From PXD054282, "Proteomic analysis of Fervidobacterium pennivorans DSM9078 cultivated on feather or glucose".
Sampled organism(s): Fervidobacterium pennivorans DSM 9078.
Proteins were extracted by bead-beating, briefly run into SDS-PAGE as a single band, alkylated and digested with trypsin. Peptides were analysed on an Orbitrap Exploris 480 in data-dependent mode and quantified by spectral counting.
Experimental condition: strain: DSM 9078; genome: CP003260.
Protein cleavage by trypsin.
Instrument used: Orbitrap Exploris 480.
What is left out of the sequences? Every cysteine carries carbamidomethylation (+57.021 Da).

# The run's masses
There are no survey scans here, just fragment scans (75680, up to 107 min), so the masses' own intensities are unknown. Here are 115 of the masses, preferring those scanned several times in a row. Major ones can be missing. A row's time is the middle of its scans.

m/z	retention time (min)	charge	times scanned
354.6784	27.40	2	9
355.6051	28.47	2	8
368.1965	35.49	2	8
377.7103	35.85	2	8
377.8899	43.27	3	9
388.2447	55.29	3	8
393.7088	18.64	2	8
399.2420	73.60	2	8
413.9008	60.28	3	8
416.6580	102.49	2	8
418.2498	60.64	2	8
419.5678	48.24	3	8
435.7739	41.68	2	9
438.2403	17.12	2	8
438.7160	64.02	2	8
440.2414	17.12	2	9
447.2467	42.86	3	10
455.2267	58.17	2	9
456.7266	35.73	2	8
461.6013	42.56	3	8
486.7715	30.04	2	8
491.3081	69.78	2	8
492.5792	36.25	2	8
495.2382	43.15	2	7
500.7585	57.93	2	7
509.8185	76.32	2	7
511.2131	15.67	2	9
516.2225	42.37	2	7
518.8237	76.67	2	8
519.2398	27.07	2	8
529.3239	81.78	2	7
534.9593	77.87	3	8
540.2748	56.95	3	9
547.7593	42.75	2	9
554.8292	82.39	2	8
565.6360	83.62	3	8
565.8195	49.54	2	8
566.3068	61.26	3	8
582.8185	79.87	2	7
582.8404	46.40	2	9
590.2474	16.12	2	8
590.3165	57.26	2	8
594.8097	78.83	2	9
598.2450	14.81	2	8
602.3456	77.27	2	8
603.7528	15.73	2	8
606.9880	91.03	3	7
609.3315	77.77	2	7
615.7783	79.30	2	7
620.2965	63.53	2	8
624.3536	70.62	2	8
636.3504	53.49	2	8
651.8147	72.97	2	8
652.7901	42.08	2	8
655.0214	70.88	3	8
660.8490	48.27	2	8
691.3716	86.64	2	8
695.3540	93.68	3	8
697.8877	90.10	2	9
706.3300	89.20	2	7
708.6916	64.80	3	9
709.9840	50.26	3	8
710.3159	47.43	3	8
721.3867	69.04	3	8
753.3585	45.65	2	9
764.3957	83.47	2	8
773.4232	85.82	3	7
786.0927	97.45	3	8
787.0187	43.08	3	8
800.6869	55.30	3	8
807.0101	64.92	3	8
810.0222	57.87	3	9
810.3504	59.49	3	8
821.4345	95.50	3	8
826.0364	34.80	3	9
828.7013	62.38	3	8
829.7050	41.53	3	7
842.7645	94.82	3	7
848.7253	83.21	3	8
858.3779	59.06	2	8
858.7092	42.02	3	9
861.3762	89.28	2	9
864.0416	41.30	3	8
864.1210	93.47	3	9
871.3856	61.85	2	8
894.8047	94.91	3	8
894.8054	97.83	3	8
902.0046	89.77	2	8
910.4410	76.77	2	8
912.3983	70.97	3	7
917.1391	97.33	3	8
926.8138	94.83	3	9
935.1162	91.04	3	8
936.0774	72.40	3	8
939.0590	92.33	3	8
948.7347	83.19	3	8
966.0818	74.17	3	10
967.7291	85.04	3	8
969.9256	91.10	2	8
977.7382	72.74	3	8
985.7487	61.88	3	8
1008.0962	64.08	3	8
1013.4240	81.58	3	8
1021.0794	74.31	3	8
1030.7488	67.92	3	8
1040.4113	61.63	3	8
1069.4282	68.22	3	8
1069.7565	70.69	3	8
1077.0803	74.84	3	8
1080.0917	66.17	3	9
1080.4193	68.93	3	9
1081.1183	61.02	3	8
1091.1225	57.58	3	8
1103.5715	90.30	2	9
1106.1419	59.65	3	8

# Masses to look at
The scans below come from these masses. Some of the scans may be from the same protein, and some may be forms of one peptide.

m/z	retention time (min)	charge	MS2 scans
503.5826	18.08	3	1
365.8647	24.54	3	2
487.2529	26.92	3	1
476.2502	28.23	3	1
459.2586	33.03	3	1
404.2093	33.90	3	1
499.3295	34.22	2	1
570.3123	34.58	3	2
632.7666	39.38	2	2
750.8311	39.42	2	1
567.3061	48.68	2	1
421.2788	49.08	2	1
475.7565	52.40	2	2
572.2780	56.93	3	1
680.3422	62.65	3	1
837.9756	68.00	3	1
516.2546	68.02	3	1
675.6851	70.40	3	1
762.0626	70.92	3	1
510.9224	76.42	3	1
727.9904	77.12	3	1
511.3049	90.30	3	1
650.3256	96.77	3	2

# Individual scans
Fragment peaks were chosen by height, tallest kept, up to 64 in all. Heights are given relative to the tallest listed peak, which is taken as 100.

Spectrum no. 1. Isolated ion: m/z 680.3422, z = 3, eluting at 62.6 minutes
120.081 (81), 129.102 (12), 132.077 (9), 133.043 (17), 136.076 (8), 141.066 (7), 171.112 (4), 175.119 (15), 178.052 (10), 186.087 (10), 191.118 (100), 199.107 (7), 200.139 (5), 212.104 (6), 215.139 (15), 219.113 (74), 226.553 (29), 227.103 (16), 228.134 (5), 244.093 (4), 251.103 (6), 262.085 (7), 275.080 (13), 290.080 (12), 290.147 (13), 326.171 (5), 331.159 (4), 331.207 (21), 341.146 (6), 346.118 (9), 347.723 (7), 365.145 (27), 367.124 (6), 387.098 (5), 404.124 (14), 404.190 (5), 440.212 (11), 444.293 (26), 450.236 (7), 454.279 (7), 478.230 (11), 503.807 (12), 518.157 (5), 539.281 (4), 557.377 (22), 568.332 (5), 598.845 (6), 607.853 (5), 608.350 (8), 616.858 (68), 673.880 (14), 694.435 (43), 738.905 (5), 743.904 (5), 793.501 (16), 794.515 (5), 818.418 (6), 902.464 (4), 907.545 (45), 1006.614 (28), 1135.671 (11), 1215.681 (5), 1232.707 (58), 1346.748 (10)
Peptide candidates:
* AFANCENPEVNVHIIGVR (confidence 99%)
Fragment matches: 120.081 immonium F, 133.043 immonium C(cam), 171.112 int(IG), 175.119 y1+, 186.087 int(AN), 191.118 a2+, 199.107 int(PE-CO), 212.104 int(NP), 219.113 b2+, 227.103 int(PE), 244.093 int(EN), 262.085 int(CE-CO), 275.080 int(NC), 290.080 int(CE), 290.147 b3+, 326.171 int(PEV), 331.207 y3+, 341.146 int(ENP), 346.118 int(ANC), 347.723 y6++, 404.124 int(NCE), 404.190 b4+, 440.212 int(NPEV), 444.293 y4+, 454.279 y8++, 503.807 y9++, 539.281 int(PEVNV), 557.377 y5+, 568.332 y10++, 607.853 y11-H2O++, 608.350 y11-NH3++, 616.858 y11++, 673.880 y12++, 694.435 y6+, 793.501 y7+, 818.418 y14++, 907.545 y8+, 1006.614 y9+, 1135.671 y10+, 1215.681 y11-NH3+, 1232.707 y11+, 1346.748 y12+

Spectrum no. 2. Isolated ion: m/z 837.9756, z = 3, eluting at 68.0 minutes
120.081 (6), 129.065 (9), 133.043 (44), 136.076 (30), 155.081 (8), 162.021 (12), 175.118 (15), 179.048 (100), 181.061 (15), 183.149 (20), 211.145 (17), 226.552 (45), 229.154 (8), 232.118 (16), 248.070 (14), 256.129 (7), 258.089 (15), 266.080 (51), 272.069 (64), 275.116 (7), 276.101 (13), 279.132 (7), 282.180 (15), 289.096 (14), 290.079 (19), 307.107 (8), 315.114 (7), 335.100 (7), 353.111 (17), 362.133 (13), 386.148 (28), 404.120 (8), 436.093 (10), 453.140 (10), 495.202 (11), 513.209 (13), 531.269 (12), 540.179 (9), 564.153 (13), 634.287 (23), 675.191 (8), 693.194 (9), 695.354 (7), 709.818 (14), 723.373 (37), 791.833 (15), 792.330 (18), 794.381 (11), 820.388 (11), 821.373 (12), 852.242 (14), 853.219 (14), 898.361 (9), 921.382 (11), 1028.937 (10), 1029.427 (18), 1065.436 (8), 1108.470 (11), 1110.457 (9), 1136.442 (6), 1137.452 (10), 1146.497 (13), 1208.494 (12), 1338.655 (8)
Peptide candidates: no peptide assigned

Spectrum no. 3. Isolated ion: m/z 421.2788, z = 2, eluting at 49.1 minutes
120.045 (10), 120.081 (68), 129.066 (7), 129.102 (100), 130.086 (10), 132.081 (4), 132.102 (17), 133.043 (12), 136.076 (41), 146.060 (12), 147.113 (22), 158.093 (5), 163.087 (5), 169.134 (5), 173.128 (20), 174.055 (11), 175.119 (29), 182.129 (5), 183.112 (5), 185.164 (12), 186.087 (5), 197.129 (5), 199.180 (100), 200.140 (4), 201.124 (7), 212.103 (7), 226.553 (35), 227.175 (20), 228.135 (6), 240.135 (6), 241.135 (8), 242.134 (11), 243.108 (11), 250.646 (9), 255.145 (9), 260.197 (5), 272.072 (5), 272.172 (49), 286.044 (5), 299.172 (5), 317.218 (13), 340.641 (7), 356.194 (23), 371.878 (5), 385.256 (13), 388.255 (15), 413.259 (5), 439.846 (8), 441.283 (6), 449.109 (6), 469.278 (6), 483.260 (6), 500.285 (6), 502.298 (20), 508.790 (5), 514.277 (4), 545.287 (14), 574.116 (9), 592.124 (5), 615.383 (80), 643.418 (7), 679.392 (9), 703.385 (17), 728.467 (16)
Peptide candidates:
* LIINAGIK (confidence 99%)
Fragment matches: 129.102 y1-H2O+, 130.086 y1-NH3+, 147.113 y1+, 199.180 a2+, 227.175 b2+, 243.108 int(NAG), 260.197 y2+, 299.172 int(INA), 317.218 y3+, 356.194 int(INAG), 388.255 y4+, 502.298 y5+, 615.383 y6+, 728.467 y7+

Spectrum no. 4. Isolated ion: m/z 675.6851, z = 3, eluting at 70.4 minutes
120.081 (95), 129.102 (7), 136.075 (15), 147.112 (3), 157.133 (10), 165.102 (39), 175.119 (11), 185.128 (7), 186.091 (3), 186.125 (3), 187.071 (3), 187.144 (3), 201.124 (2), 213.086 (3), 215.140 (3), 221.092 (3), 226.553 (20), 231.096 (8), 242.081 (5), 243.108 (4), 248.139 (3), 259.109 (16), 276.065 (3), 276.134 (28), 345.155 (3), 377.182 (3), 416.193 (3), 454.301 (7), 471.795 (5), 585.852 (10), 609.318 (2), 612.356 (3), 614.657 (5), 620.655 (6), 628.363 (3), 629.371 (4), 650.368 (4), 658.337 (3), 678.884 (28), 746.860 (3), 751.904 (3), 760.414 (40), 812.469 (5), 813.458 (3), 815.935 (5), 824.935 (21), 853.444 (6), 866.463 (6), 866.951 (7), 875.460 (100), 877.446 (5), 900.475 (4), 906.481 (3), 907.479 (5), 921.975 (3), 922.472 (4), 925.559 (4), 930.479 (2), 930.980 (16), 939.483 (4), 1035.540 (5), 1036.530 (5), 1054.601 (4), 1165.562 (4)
Peptide candidates:
* FQTEYGEVEITVNAIRR (confidence 99%)
Fragment matches: 120.081 immonium F, 136.075 immonium Y, 157.133 int(AI-CO), 175.119 y1+, 185.128 int(AI), 187.071 int(GE), 187.144 int(IT-CO), 201.124 int(TV), 213.086 int(TE-H2O), 215.140 int(IT), 221.092 int(YG), 231.096 int(TE), 248.139 a2+, 259.109 b2-NH3+, 276.134 b2+, 377.182 b3+, 471.795 y8++, 585.852 y10++, 612.356 y5-NH3+, 650.368 y11++, 678.884 y12++, 751.904 y13-NH3++, 760.414 y13++, 812.469 y7-NH3+, 815.935 y14-H2O++, 824.935 y14++, 866.463 y15-H2O++, 866.951 y15-NH3++, 875.460 y15++, 925.559 y8-NH3+, 930.479 y16-H2O++, 930.980 y16-NH3++, 939.483 y16++, 1054.601 y9-NH3+

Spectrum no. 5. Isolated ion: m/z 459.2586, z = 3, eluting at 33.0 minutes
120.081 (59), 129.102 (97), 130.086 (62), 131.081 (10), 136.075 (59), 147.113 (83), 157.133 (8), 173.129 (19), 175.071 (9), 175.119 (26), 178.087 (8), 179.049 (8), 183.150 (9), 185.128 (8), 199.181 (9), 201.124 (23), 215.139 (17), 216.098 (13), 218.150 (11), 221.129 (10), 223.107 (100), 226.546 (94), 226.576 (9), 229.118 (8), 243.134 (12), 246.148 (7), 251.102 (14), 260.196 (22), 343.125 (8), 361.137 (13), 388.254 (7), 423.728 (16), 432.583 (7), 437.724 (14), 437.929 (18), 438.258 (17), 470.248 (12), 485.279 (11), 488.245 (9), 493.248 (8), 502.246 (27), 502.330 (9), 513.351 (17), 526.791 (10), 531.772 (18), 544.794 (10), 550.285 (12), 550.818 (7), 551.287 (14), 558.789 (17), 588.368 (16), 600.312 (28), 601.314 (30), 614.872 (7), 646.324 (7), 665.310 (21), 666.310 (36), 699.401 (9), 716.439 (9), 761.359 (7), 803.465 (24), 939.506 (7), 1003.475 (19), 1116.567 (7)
Peptide candidates:
* M[+15.9949]KREEALELLK (confidence 99%)
Fragment matches: 129.102 y1-H2O+, 130.086 y1-NH3+, 147.113 y1+, 260.196 y2+, 437.724 b7++, 493.248 b8-H2O++, 502.246 b8++, 502.330 y4+, 550.818 y9++, 558.789 b9++, 614.872 y10++, 761.359 b6+, 1003.475 b8+, 1116.567 b9+

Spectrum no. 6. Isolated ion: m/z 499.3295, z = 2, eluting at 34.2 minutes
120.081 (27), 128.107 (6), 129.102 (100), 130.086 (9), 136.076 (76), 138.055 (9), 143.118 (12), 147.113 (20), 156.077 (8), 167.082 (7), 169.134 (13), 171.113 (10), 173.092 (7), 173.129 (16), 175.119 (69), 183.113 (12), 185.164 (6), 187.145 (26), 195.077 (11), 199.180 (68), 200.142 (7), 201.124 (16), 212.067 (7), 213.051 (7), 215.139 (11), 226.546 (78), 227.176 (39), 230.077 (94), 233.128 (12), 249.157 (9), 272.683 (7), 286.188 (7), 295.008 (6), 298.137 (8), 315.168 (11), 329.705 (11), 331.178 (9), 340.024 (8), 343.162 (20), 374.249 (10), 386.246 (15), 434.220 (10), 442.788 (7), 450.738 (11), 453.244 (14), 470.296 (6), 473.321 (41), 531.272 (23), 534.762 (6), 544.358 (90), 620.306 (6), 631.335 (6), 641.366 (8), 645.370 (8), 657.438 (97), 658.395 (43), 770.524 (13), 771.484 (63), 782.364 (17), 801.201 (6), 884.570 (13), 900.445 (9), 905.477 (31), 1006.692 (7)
Against scan 3, this peptide measures about 156.10 Da heavier. The peaks in common include that scan's b2+. Moved by the same mass: scan 3's y3+ to 473.321 (y4+ here), y4+ to 544.358 (y5+ here), y5+ to 658.395 (y6+ here), y6+ to 771.484 (y7+ here), y7+ to 884.570 (y8+ here).
Peptide candidates:
* LIINAGIKR (confidence 99%)
Fragment matches: 175.119 y1+, 199.180 a2+, 227.176 b2+, 272.683 y5++, 286.188 y2-NH3+, 329.705 y6++, 386.246 y7++, 442.788 y8++, 473.321 y4+, 544.358 y5+, 658.395 y6+, 771.484 y7+, 884.570 y8+
Probably mixed in: DNILAVAKR (2+, m/z 500.30): 230.077 b2+, 343.162 b3+, 374.249 y3+, 657.438 y6+, 770.524 y7+

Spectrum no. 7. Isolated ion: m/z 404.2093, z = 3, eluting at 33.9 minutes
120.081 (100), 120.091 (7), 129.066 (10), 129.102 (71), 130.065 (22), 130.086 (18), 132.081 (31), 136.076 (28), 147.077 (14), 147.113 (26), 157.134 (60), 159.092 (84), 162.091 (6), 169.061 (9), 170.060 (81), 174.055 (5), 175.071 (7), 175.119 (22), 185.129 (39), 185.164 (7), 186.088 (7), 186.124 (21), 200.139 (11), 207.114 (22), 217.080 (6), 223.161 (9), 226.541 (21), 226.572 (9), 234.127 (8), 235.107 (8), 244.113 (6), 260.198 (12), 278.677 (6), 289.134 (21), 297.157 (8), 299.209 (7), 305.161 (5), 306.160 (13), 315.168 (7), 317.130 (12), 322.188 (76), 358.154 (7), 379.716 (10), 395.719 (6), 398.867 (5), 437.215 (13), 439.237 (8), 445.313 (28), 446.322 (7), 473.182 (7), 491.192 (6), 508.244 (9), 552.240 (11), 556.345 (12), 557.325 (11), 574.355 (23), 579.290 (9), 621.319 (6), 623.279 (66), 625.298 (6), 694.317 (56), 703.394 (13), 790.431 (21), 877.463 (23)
Peptide candidates:
* WFSSEEGKIK (confidence 99%)
Fragment matches: 120.081 immonium F, 129.102 y1-H2O+, 130.086 y1-NH3+, 147.113 y1+, 159.092 immonium W, 223.161 y4++, 260.198 y2+, 278.677 y5-H2O++, 297.157 int(EGK-H2O), 299.209 int(GKI), 306.160 a2+, 315.168 int(EGK), 395.719 y7++, 439.237 y8++, 445.313 y4+, 556.345 y5-H2O+, 557.325 y5-NH3+, 574.355 y5+, 703.394 y6+, 790.431 y7+, 877.463 y8+
Probably mixed in: LAADDFR (2+, m/z 404.20): 175.119 y1+, 185.129 b2+, 322.188 y2+, 437.215 y3+, 552.240 y4+, 623.279 y5+, 694.317 y6+

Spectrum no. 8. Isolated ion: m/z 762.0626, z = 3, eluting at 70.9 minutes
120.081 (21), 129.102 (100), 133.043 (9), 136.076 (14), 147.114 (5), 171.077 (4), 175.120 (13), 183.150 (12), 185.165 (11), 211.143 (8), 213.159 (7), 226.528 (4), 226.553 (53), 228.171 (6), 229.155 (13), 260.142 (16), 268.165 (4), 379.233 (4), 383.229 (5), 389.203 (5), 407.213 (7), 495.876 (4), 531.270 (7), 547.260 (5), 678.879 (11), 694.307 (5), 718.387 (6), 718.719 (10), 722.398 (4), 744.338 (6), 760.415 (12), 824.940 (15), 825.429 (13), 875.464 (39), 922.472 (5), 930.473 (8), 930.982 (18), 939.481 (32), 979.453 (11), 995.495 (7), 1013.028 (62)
Against scan 4, this peptide measures about 259.13 Da heavier. Shared peaks include scan 4's y1+, y12++, y13++, y14++ and y15++.
Peptide candidates:
* MKFQTEYGEVEITVNAIRR (confidence 90%)
Fragment matches: 120.081 immonium F, 136.076 immonium Y, 175.120 y1+, 260.142 b2+, 389.203 b3-H2O+, 407.213 b3+, 678.879 y12++, 718.387 y18+++, 718.719 y18+++ isotope, 760.415 y13++, 824.940 y14++, 875.464 y15++, 930.982 y16-NH3++, 1013.028 y17++

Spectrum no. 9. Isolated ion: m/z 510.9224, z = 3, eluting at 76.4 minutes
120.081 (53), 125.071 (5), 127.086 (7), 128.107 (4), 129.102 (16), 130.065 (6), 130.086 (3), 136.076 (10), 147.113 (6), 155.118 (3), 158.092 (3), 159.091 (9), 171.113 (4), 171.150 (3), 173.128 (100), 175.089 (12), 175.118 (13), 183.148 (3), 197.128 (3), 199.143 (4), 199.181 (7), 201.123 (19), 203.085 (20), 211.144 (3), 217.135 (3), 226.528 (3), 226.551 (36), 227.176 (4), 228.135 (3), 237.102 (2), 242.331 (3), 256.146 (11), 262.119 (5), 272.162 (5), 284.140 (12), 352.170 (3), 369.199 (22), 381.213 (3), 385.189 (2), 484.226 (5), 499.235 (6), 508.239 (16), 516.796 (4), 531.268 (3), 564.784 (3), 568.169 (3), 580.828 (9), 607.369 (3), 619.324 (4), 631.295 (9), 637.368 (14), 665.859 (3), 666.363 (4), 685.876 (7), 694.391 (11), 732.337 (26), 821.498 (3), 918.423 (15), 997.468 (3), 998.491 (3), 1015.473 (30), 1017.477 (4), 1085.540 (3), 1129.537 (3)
Peptide candidates:
* TVAMLPWTFDGHR (confidence 99%)
Fragment matches: 120.081 immonium F, 158.092 y1-NH3+, 159.091 immonium W, 171.113 int(VA), 173.128 a2+, 175.089 int(AM-CO), 175.118 y1+, 183.148 int(LP-CO), 201.123 b2+, 203.085 int(AM), 211.144 int(LP), 256.146 int(PW-CO), 272.162 b3+, 284.140 int(PW), 352.170 y3-NH3+, 369.199 y3+, 385.189 b4-H2O+, 484.226 y4+, 499.235 y8-H2O++, 508.239 y8++, 564.784 y9++, 631.295 y5+, 732.337 y6+, 918.423 y7+, 997.468 y8-H2O+, 1015.473 y8+

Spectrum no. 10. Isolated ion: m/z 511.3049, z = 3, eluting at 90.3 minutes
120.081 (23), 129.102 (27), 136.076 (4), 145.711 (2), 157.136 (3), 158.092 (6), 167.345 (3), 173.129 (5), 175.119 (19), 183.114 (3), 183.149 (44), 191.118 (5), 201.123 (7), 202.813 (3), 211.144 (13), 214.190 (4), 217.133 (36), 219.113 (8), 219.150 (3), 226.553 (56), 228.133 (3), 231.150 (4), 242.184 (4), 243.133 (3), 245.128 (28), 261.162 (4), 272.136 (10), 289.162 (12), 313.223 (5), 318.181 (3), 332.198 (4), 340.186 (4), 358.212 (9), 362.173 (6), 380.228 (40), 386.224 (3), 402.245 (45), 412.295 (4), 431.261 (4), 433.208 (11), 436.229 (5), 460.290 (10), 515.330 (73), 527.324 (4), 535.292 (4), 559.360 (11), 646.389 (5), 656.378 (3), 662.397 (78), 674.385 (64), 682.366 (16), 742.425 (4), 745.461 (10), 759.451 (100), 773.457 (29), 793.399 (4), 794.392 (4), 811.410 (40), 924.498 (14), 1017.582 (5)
Peptide candidates:
* KLAFVDVPFLLNR (confidence 99%)
Fragment matches: 120.081 immonium F, 158.092 y1-NH3+, 175.119 y1+, 191.118 int(AF-CO), 214.190 a2+, 217.133 int(PF-CO), 219.113 int(AF), 228.133 int(LN), 242.184 b2+, 245.128 int(PF), 261.162 int(FL), 272.136 y2-NH3+, 289.162 y2+, 313.223 b3+, 318.181 int(AFV), 332.198 int(LAF), 358.212 int(PFL), 362.173 int(FVD), 380.228 y6++, 402.245 y3+, 433.208 int(AFVD), 460.290 b4+, 515.330 y4+, 559.360 b5+, 646.389 a6+, 656.378 b6-H2O+, 662.397 y5+, 674.385 b6+, 742.425 y6-NH3+, 745.461 a7+, 759.451 y6+, 773.457 b7+, 1017.582 b9+

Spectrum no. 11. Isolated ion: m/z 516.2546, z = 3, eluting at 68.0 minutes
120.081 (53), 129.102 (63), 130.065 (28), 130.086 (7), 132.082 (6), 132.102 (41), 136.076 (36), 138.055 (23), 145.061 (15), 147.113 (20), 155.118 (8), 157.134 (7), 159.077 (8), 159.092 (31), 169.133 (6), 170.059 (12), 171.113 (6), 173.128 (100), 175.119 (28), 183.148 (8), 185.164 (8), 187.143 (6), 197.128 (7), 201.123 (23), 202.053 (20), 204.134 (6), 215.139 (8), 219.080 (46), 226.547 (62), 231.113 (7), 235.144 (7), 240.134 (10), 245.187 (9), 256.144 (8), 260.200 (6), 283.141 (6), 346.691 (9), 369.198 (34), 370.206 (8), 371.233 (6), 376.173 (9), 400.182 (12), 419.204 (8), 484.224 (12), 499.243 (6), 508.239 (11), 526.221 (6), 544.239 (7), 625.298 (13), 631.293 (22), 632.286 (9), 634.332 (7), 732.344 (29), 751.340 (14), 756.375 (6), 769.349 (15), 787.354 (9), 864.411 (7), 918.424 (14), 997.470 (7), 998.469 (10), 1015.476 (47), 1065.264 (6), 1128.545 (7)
Compared with scan 9, the neutral mass is about 16.00 Da heavier. Shared peaks include scan 9's y1+, y3+, y4+, y5+, y6+, y7+, y8+ and y8++.
Peptide candidates:
* TVAM[+15.9949]LPWTFDGHR (confidence 99%)
Fragment matches: 120.081 immonium F, 159.092 immonium W, 173.128 a2+, 175.119 y1+, 201.123 b2+, 369.198 y3+, 419.204 b4+, 484.224 y4+, 499.243 y8-H2O++, 508.239 y8++, 631.293 y5+, 732.344 y6+, 918.424 y7+, 997.470 y8-H2O+, 1015.476 y8+, 1128.545 y9+

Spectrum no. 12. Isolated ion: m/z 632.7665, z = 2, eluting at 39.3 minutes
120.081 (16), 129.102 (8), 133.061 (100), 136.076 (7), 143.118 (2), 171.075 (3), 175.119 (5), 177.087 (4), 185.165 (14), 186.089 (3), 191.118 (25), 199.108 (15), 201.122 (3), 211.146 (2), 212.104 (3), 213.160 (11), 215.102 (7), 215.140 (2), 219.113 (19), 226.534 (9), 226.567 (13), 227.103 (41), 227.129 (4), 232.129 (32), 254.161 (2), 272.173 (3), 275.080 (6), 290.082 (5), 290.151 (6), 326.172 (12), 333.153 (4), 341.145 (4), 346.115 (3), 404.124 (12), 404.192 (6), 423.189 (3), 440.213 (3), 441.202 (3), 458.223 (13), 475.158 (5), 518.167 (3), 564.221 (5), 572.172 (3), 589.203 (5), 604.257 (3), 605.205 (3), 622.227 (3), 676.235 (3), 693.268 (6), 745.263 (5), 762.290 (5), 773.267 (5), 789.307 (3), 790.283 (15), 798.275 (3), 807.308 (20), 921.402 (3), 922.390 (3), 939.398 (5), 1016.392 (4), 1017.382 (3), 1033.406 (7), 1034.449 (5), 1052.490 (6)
Relative to scan 1, the neutral mass is about 774.49 Da lighter. The peaks in common include that scan's b2+, b3+ and b4+. Shifted by that mass: that scan's y8+ to 133.061 (y1+ here), y9+ to 232.129 (y2+ here), y11+ to 458.223 (y4+ here).
Peptide candidates:
* AFANCENPEVN (confidence 99%)
Fragment matches: 120.081 immonium F, 133.061 y1+, 186.089 int(AN), 191.118 a2+, 199.108 int(PE-CO), 212.104 int(NP), 215.102 y2-NH3+, 219.113 b2+, 227.103 int(PE), 232.129 y2+, 275.080 int(NC), 290.082 int(CE), 290.151 b3+, 326.172 int(PEV), 333.153 int(FAN), 341.145 int(ENP), 346.115 int(ANC), 404.124 int(NCE), 404.192 b4+, 440.213 y4-H2O+, 441.202 y4-NH3+, 458.223 y4+, 475.158 int(ANCE), 518.167 int(NCEN), 564.221 b5+, 676.235 b6-NH3+, 693.268 b6+, 789.307 b7-H2O+, 790.283 b7-NH3+, 807.308 b7+, 1033.406 b9+

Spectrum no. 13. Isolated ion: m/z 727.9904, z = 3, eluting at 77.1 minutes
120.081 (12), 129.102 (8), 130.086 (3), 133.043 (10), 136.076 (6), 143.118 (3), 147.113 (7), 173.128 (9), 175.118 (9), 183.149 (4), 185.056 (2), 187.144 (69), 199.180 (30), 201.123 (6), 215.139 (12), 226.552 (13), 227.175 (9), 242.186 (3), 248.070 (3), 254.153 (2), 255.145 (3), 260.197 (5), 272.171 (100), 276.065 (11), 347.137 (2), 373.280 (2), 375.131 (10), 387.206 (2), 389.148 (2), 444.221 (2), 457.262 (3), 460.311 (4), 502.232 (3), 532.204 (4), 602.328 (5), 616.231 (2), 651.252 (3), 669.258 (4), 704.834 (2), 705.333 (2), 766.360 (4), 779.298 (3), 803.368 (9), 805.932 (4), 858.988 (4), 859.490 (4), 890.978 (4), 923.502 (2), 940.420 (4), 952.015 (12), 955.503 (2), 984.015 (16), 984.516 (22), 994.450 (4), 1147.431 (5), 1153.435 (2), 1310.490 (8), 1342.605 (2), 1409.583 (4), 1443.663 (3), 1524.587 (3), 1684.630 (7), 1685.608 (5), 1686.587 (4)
Peptide candidates:
* IICDVYSDFEHPFDGDPR (confidence 90%)
Fragment matches: 120.081 immonium F, 133.043 immonium C(cam), 136.076 immonium Y, 175.118 y1+, 199.180 a2+, 227.175 b2+, 255.145 y2-NH3+, 272.171 y2+, 375.131 int(CDV), 387.206 b3+, 389.148 int(ICD), 444.221 y4+, 502.232 b4+, 532.204 int(PFDGD), 803.368 y7+, 940.420 y8+

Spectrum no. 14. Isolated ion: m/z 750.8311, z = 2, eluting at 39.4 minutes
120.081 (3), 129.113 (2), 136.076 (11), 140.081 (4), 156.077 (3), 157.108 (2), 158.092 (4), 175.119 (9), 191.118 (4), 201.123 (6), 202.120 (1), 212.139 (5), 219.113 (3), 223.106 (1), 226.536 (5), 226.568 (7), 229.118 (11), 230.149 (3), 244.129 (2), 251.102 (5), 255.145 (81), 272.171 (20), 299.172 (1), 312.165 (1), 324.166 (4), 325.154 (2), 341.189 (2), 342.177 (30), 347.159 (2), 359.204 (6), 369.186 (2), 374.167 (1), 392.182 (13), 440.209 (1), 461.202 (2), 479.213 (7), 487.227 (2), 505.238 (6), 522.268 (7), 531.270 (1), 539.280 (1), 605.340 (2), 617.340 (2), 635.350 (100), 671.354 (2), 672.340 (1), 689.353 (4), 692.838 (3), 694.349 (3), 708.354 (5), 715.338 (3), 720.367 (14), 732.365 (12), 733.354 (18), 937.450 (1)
Compared with scan 12, the neutral mass is about 236.13 Da heavier. Recurring here: scan 12's b2+. Shifted by that mass: scan 12's y1+ to 369.186 (y3+ here), y4+ to 694.349 (y6+ here).
Peptide candidates:
* AFANCENPEVNVH (confidence 99%)
Fragment matches: 120.081 immonium F, 156.077 y1+, 191.118 a2+, 219.113 b2+, 255.145 y2+, 369.186 y3+, 539.280 int(PEVNV), 694.349 y6+, 937.450 y8+

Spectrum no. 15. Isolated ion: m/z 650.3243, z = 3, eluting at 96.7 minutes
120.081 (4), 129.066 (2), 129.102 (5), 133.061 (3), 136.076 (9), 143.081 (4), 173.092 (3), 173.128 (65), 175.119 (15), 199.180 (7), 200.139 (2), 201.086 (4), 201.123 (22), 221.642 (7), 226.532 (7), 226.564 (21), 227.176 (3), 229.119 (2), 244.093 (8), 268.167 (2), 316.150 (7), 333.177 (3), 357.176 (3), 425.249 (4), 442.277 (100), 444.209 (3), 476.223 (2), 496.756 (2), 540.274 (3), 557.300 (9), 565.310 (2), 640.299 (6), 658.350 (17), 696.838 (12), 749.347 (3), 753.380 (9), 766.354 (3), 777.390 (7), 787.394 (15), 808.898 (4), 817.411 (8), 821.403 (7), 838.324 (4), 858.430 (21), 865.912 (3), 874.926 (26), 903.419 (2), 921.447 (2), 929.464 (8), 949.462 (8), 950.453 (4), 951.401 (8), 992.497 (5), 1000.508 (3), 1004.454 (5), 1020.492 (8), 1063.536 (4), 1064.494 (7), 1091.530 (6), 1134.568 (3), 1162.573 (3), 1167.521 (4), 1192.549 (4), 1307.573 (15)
Peptide candidates: unassigned

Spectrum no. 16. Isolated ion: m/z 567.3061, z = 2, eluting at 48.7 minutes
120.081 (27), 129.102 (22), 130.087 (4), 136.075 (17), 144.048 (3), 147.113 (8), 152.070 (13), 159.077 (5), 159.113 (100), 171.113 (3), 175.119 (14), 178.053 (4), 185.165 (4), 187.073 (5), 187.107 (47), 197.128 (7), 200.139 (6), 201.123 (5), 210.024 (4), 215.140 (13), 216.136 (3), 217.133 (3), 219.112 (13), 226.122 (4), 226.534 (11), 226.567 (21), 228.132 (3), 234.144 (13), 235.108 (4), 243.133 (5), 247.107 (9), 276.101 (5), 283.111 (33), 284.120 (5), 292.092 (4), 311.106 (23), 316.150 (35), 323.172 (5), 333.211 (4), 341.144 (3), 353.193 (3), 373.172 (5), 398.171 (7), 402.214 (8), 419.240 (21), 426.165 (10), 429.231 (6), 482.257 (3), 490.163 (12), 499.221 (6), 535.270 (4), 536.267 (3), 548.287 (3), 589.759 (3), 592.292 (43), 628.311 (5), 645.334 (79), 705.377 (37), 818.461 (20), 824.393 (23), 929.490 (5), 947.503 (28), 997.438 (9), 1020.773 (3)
Peptide candidates:
* SVEILGDSVSK (confidence 99%)
Fragment matches: 129.102 y1-H2O+, 130.087 y1-NH3+, 147.113 y1+, 159.113 a2+, 171.113 int(LG), 187.107 b2+, 215.140 int(EI-CO), 216.136 y2-H2O+, 234.144 y2+, 243.133 int(EI), 316.150 b3+, 333.211 y3+, 353.193 y7++, 373.172 int(LGDS), 429.231 b4+, 535.270 y5+, 592.292 y6+, 705.377 y7+, 818.461 y8+, 929.490 y9-H2O+, 947.503 y9+

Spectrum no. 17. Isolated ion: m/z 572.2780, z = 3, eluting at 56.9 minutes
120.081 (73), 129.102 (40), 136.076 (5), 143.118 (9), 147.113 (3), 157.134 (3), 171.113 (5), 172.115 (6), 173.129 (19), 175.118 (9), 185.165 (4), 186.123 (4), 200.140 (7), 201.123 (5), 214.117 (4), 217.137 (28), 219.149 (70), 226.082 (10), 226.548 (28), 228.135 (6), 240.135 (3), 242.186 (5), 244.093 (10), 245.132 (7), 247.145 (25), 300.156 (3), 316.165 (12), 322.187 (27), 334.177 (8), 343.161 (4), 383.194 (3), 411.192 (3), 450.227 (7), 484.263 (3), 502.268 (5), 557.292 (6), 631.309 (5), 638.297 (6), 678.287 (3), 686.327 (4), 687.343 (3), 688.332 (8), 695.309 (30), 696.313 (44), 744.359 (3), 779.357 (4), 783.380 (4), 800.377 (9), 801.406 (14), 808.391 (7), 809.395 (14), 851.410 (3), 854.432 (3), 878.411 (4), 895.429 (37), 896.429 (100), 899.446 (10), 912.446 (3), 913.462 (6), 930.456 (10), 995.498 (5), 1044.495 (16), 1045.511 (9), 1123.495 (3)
Peptide candidates:
* NLINHCLACEAIMR (confidence 90%)
Fragment matches: 175.118 y1+, 200.140 a2+, 228.135 b2+, 744.359 y12++, 779.357 y6+, 1123.495 y9+

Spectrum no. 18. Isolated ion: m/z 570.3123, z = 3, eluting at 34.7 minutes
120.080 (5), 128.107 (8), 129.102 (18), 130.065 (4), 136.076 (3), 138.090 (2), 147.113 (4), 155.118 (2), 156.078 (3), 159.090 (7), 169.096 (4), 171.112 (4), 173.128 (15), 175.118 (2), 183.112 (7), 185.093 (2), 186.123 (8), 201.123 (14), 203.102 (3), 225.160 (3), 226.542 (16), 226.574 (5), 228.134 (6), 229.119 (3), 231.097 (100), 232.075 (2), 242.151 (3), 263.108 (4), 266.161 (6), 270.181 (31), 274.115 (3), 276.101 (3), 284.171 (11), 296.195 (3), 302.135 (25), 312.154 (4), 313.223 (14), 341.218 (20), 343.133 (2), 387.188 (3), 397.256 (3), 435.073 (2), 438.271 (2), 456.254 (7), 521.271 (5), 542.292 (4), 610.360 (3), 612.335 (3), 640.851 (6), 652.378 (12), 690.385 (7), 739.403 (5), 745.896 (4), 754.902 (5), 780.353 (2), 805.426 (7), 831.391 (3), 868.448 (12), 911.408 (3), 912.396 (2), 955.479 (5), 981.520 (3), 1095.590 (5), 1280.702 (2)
Peptide candidates:
* VTEVGKNIEENVIHK (confidence 99%)
Fragment matches: 129.102 y1-H2O+, 147.113 y1+, 173.128 a2+, 183.112 b2-H2O+, 201.123 b2+, 266.161 y2-H2O+, 284.171 y2+, 312.154 b3-H2O+, 387.188 int(TEVG), 397.256 y3+, 610.360 y5+, 612.335 y10++, 640.851 y11++, 690.385 y12++, 739.403 y6+, 745.896 y13-H2O++, 754.902 y13++, 805.426 y14++, 868.448 y7+, 981.520 y8+, 1095.590 y9+, 1280.702 y11+

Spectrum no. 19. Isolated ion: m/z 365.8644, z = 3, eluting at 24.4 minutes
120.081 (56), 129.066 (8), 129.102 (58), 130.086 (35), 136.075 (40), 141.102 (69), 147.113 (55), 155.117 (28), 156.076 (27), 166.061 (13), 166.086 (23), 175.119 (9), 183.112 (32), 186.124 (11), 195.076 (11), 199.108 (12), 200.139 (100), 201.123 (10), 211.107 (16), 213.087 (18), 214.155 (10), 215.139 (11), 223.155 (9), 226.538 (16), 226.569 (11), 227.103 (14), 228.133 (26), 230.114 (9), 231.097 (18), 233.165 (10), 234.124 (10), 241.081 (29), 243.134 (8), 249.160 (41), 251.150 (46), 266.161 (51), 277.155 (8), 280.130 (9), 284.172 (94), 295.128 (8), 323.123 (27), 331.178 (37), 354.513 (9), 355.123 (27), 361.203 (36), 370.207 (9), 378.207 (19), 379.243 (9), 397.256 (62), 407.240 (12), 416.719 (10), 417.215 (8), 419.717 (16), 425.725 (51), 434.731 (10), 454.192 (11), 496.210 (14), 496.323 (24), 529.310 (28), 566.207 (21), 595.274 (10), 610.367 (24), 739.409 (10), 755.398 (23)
Against scan 18, the neutral mass is about 613.34 Da lighter. The peaks in common include scan 18's y1+, y2+, y3+, y5+ and y6+.
Peptide candidates:
* NIEENVIHK (confidence 99%)
Fragment matches: 129.102 y1-H2O+, 130.086 y1-NH3+, 147.113 y1+, 200.139 a2+, 211.107 b2-NH3+, 228.133 b2+, 266.161 y2-H2O+, 284.172 y2+, 361.203 y6-H2O++, 370.207 y6++, 379.243 y3-H2O+, 397.256 y3+, 425.725 y7-H2O++, 434.731 y7++, 496.323 y4+, 610.367 y5+, 739.409 y6+

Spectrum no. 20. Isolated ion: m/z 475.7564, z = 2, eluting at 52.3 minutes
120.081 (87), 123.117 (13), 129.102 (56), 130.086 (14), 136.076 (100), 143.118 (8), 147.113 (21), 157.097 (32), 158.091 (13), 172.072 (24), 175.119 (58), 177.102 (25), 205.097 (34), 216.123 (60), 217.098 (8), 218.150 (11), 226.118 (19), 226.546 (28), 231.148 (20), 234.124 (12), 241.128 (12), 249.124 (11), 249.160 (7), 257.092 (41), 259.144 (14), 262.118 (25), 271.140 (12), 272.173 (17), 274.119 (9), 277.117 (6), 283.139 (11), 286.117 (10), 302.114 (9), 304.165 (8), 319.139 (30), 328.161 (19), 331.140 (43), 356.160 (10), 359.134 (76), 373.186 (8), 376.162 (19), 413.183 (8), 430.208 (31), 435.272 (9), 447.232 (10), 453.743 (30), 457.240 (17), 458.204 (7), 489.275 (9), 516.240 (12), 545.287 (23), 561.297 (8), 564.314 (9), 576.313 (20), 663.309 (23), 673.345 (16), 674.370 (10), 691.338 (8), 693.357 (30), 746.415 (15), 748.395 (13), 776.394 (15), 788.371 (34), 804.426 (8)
Peptide candidates:
* TREELFR (confidence 90%)
Fragment matches: 120.081 immonium F, 158.091 y1-NH3+, 175.119 y1+, 241.128 b2-NH3+, 435.272 y3+, 516.240 b4+, 564.314 y4+, 693.357 y5+, 748.395 a6+, 776.394 b6+

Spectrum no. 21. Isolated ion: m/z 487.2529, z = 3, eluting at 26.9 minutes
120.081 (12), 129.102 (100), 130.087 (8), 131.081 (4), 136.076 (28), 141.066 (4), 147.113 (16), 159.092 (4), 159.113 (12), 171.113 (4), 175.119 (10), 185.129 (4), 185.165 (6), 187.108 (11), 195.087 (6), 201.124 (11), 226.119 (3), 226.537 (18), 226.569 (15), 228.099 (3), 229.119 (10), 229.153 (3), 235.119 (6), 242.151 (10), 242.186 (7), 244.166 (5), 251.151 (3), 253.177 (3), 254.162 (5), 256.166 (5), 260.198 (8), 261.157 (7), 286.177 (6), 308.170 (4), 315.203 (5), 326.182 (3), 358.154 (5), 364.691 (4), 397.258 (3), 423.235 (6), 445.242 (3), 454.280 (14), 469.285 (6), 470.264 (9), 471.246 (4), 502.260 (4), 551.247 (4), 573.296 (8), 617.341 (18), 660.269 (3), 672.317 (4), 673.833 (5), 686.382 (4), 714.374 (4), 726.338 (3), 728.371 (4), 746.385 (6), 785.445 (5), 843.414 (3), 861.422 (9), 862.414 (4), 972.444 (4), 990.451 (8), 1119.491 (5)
Peptide candidates:
* IKVEEDEYGHLK (confidence 99%)
Fragment matches: 129.102 y1-H2O+, 130.087 y1-NH3+, 136.076 immonium Y, 147.113 y1+, 242.186 b2+, 260.198 y2+, 308.170 int(GHL), 358.154 int(YGH), 364.691 y6-H2O++, 397.258 y3+, 454.280 y4+, 551.247 y9-H2O++, 617.341 y5+, 673.833 y11++, 714.374 b6+, 728.371 y6-H2O+, 746.385 y6+, 843.414 b7+, 861.422 y7+, 972.444 y8-H2O+, 990.451 y8+, 1119.491 y9+

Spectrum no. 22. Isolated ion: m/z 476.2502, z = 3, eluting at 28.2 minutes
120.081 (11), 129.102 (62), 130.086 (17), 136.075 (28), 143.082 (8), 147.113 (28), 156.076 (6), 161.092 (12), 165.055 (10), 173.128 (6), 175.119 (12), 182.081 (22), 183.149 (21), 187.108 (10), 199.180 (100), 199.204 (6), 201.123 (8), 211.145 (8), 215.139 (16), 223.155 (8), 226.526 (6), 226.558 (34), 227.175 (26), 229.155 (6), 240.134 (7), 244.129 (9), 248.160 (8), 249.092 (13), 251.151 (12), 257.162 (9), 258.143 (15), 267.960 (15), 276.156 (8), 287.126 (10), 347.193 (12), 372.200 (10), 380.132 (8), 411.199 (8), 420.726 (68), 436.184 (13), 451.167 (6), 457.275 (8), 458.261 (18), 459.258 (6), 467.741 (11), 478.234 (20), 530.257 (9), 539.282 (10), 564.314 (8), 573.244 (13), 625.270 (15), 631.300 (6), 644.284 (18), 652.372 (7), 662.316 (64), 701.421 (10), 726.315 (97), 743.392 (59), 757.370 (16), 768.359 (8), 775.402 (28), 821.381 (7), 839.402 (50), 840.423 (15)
Peptide candidates:
* EIKDAILAHCEK (confidence 90%)
Fragment matches: 129.102 y1-H2O+, 130.086 y1-NH3+, 147.113 y1+, 215.139 a2+, 258.143 y2-H2O+, 276.156 y2+, 287.126 y4++, 436.184 y3+, 539.282 b5-H2O+, 573.244 y4+, 644.284 y5+, 652.372 b6-H2O+, 757.370 y6+
Probably mixed in: ILTMM[+15.9949]AEK (2+, m/z 476.75): 227.175 b2+, 347.193 y3+, 625.270 y5+, 726.315 y6+, 839.402 y7+

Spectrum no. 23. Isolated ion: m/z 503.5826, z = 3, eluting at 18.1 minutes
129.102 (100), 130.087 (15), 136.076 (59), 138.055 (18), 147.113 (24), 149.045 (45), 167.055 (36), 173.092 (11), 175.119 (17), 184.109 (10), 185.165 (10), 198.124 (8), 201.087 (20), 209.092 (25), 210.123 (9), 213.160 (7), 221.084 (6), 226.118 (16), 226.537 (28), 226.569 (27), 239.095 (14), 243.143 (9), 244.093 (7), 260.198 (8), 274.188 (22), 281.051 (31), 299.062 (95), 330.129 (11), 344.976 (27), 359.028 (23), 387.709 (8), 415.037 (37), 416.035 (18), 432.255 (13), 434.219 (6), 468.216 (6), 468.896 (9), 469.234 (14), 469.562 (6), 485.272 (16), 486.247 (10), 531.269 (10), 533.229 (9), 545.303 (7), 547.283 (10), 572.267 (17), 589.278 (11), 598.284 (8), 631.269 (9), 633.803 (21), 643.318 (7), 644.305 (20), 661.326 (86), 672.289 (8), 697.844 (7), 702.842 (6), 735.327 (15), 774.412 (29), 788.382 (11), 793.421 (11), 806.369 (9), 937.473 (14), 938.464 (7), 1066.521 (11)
Peptide candidates:
* NKAEEYINDREK (confidence 99%)
Fragment matches: 129.102 y1-H2O+, 130.087 y1-NH3+, 136.076 immonium Y, 147.113 y1+, 226.118 b2-NH3+, 243.143 b2+, 330.129 int(AEE), 387.709 y6++, 432.255 y3+, 469.234 y7++, 547.283 y4+, 572.267 b5+, 589.278 y9-H2O++, 598.284 y9++, 633.803 y10++, 643.318 y5-H2O+, 644.305 y5-NH3+, 661.326 y5+, 697.844 y11++, 735.327 b6+, 774.412 y6+, 937.473 y7+, 1066.521 y8+

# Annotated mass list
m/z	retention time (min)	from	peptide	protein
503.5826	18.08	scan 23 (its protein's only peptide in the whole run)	NKAEEYINDREK	DUF1232 domain-containing protein (H9UB00) (rests on one peptide)
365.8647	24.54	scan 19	NIEENVIHK	Asp23/Gls24 family envelope stress response protein (H9U9M3)
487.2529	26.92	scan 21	IKVEEDEYGHLK	Asp23/Gls24 family envelope stress response protein (H9U9M3)
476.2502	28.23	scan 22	EIKDAILAHCEK	Domain HDIG-containing protein (H9UC15)
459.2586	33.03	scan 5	M[+15.9949]KREEALELLK	Domain HDIG-containing protein (H9UC15)
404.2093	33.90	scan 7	WFSSEEGKIK	Asp23/Gls24 family envelope stress response protein (H9U9M3)
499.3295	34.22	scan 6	LIINAGIKR	Deoxycytidylate deaminase (H9UCJ6)
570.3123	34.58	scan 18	VTEVGKNIEENVIHK	Asp23/Gls24 family envelope stress response protein (H9U9M3)
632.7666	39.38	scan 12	AFANCENPEVN	Asp23/Gls24 family envelope stress response protein (H9U9M3)
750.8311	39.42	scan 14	AFANCENPEVNVH	Asp23/Gls24 family envelope stress response protein (H9U9M3)
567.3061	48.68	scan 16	SVEILGDSVSK	Domain HDIG-containing protein (H9UC15)
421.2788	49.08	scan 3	LIINAGIK	Deoxycytidylate deaminase (H9UCJ6)
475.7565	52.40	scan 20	TREELFR	Glutamine synthetase (H9UBL4)
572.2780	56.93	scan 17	NLINHCLACEAIMR	Domain HDIG-containing protein (H9UC15)
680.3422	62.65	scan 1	AFANCENPEVNVHIIGVR	Asp23/Gls24 family envelope stress response protein (H9U9M3)
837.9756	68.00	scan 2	unlabelled	-
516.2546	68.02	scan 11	TVAM[+15.9949]LPWTFDGHR	Glutamine synthetase (H9UBL4)
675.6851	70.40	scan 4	FQTEYGEVEITVNAIRR	Asp23/Gls24 family envelope stress response protein (H9U9M3)
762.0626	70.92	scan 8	MKFQTEYGEVEITVNAIRR	Asp23/Gls24 family envelope stress response protein (H9U9M3)
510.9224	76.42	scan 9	TVAMLPWTFDGHR	Glutamine synthetase (H9UBL4)
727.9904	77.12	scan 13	IICDVYSDFEHPFDGDPR	Glutamine synthetase (H9UBL4)
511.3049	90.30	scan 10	KLAFVDVPFLLNR	Domain HDIG-containing protein (H9UC15)
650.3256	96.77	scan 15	unlabelled	-

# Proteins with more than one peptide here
- Scans 1, 4, 7, 8, 12, 14, 18, 19 and 21: 9 peptides of Asp23/Gls24 family envelope stress response protein (Ferpe_0054, H9U9M3). These scans cover residues 1-19, 43-62, 75-89 and 92-109 of its 109 residues.
- Scans 3 and 6: 2 peptides of Deoxycytidylate deaminase (Ferpe_1138, H9UCJ6). These scans cover residues 128-136 of its 168 residues.
- Scans 5, 10, 16, 17 and 22: 5 peptides of Domain HDIG-containing protein (Ferpe_0948, H9UC15). These scans cover residues 1-11, 18-31, 69-91 and 123-135 of its 180 residues.
- Scans 9, 11, 13 and 20: 3 peptides of Glutamine synthetase (Ferpe_0791, H9UBL4). These scans cover residues 8-14, 79-91 and 95-112 of its 445 residues.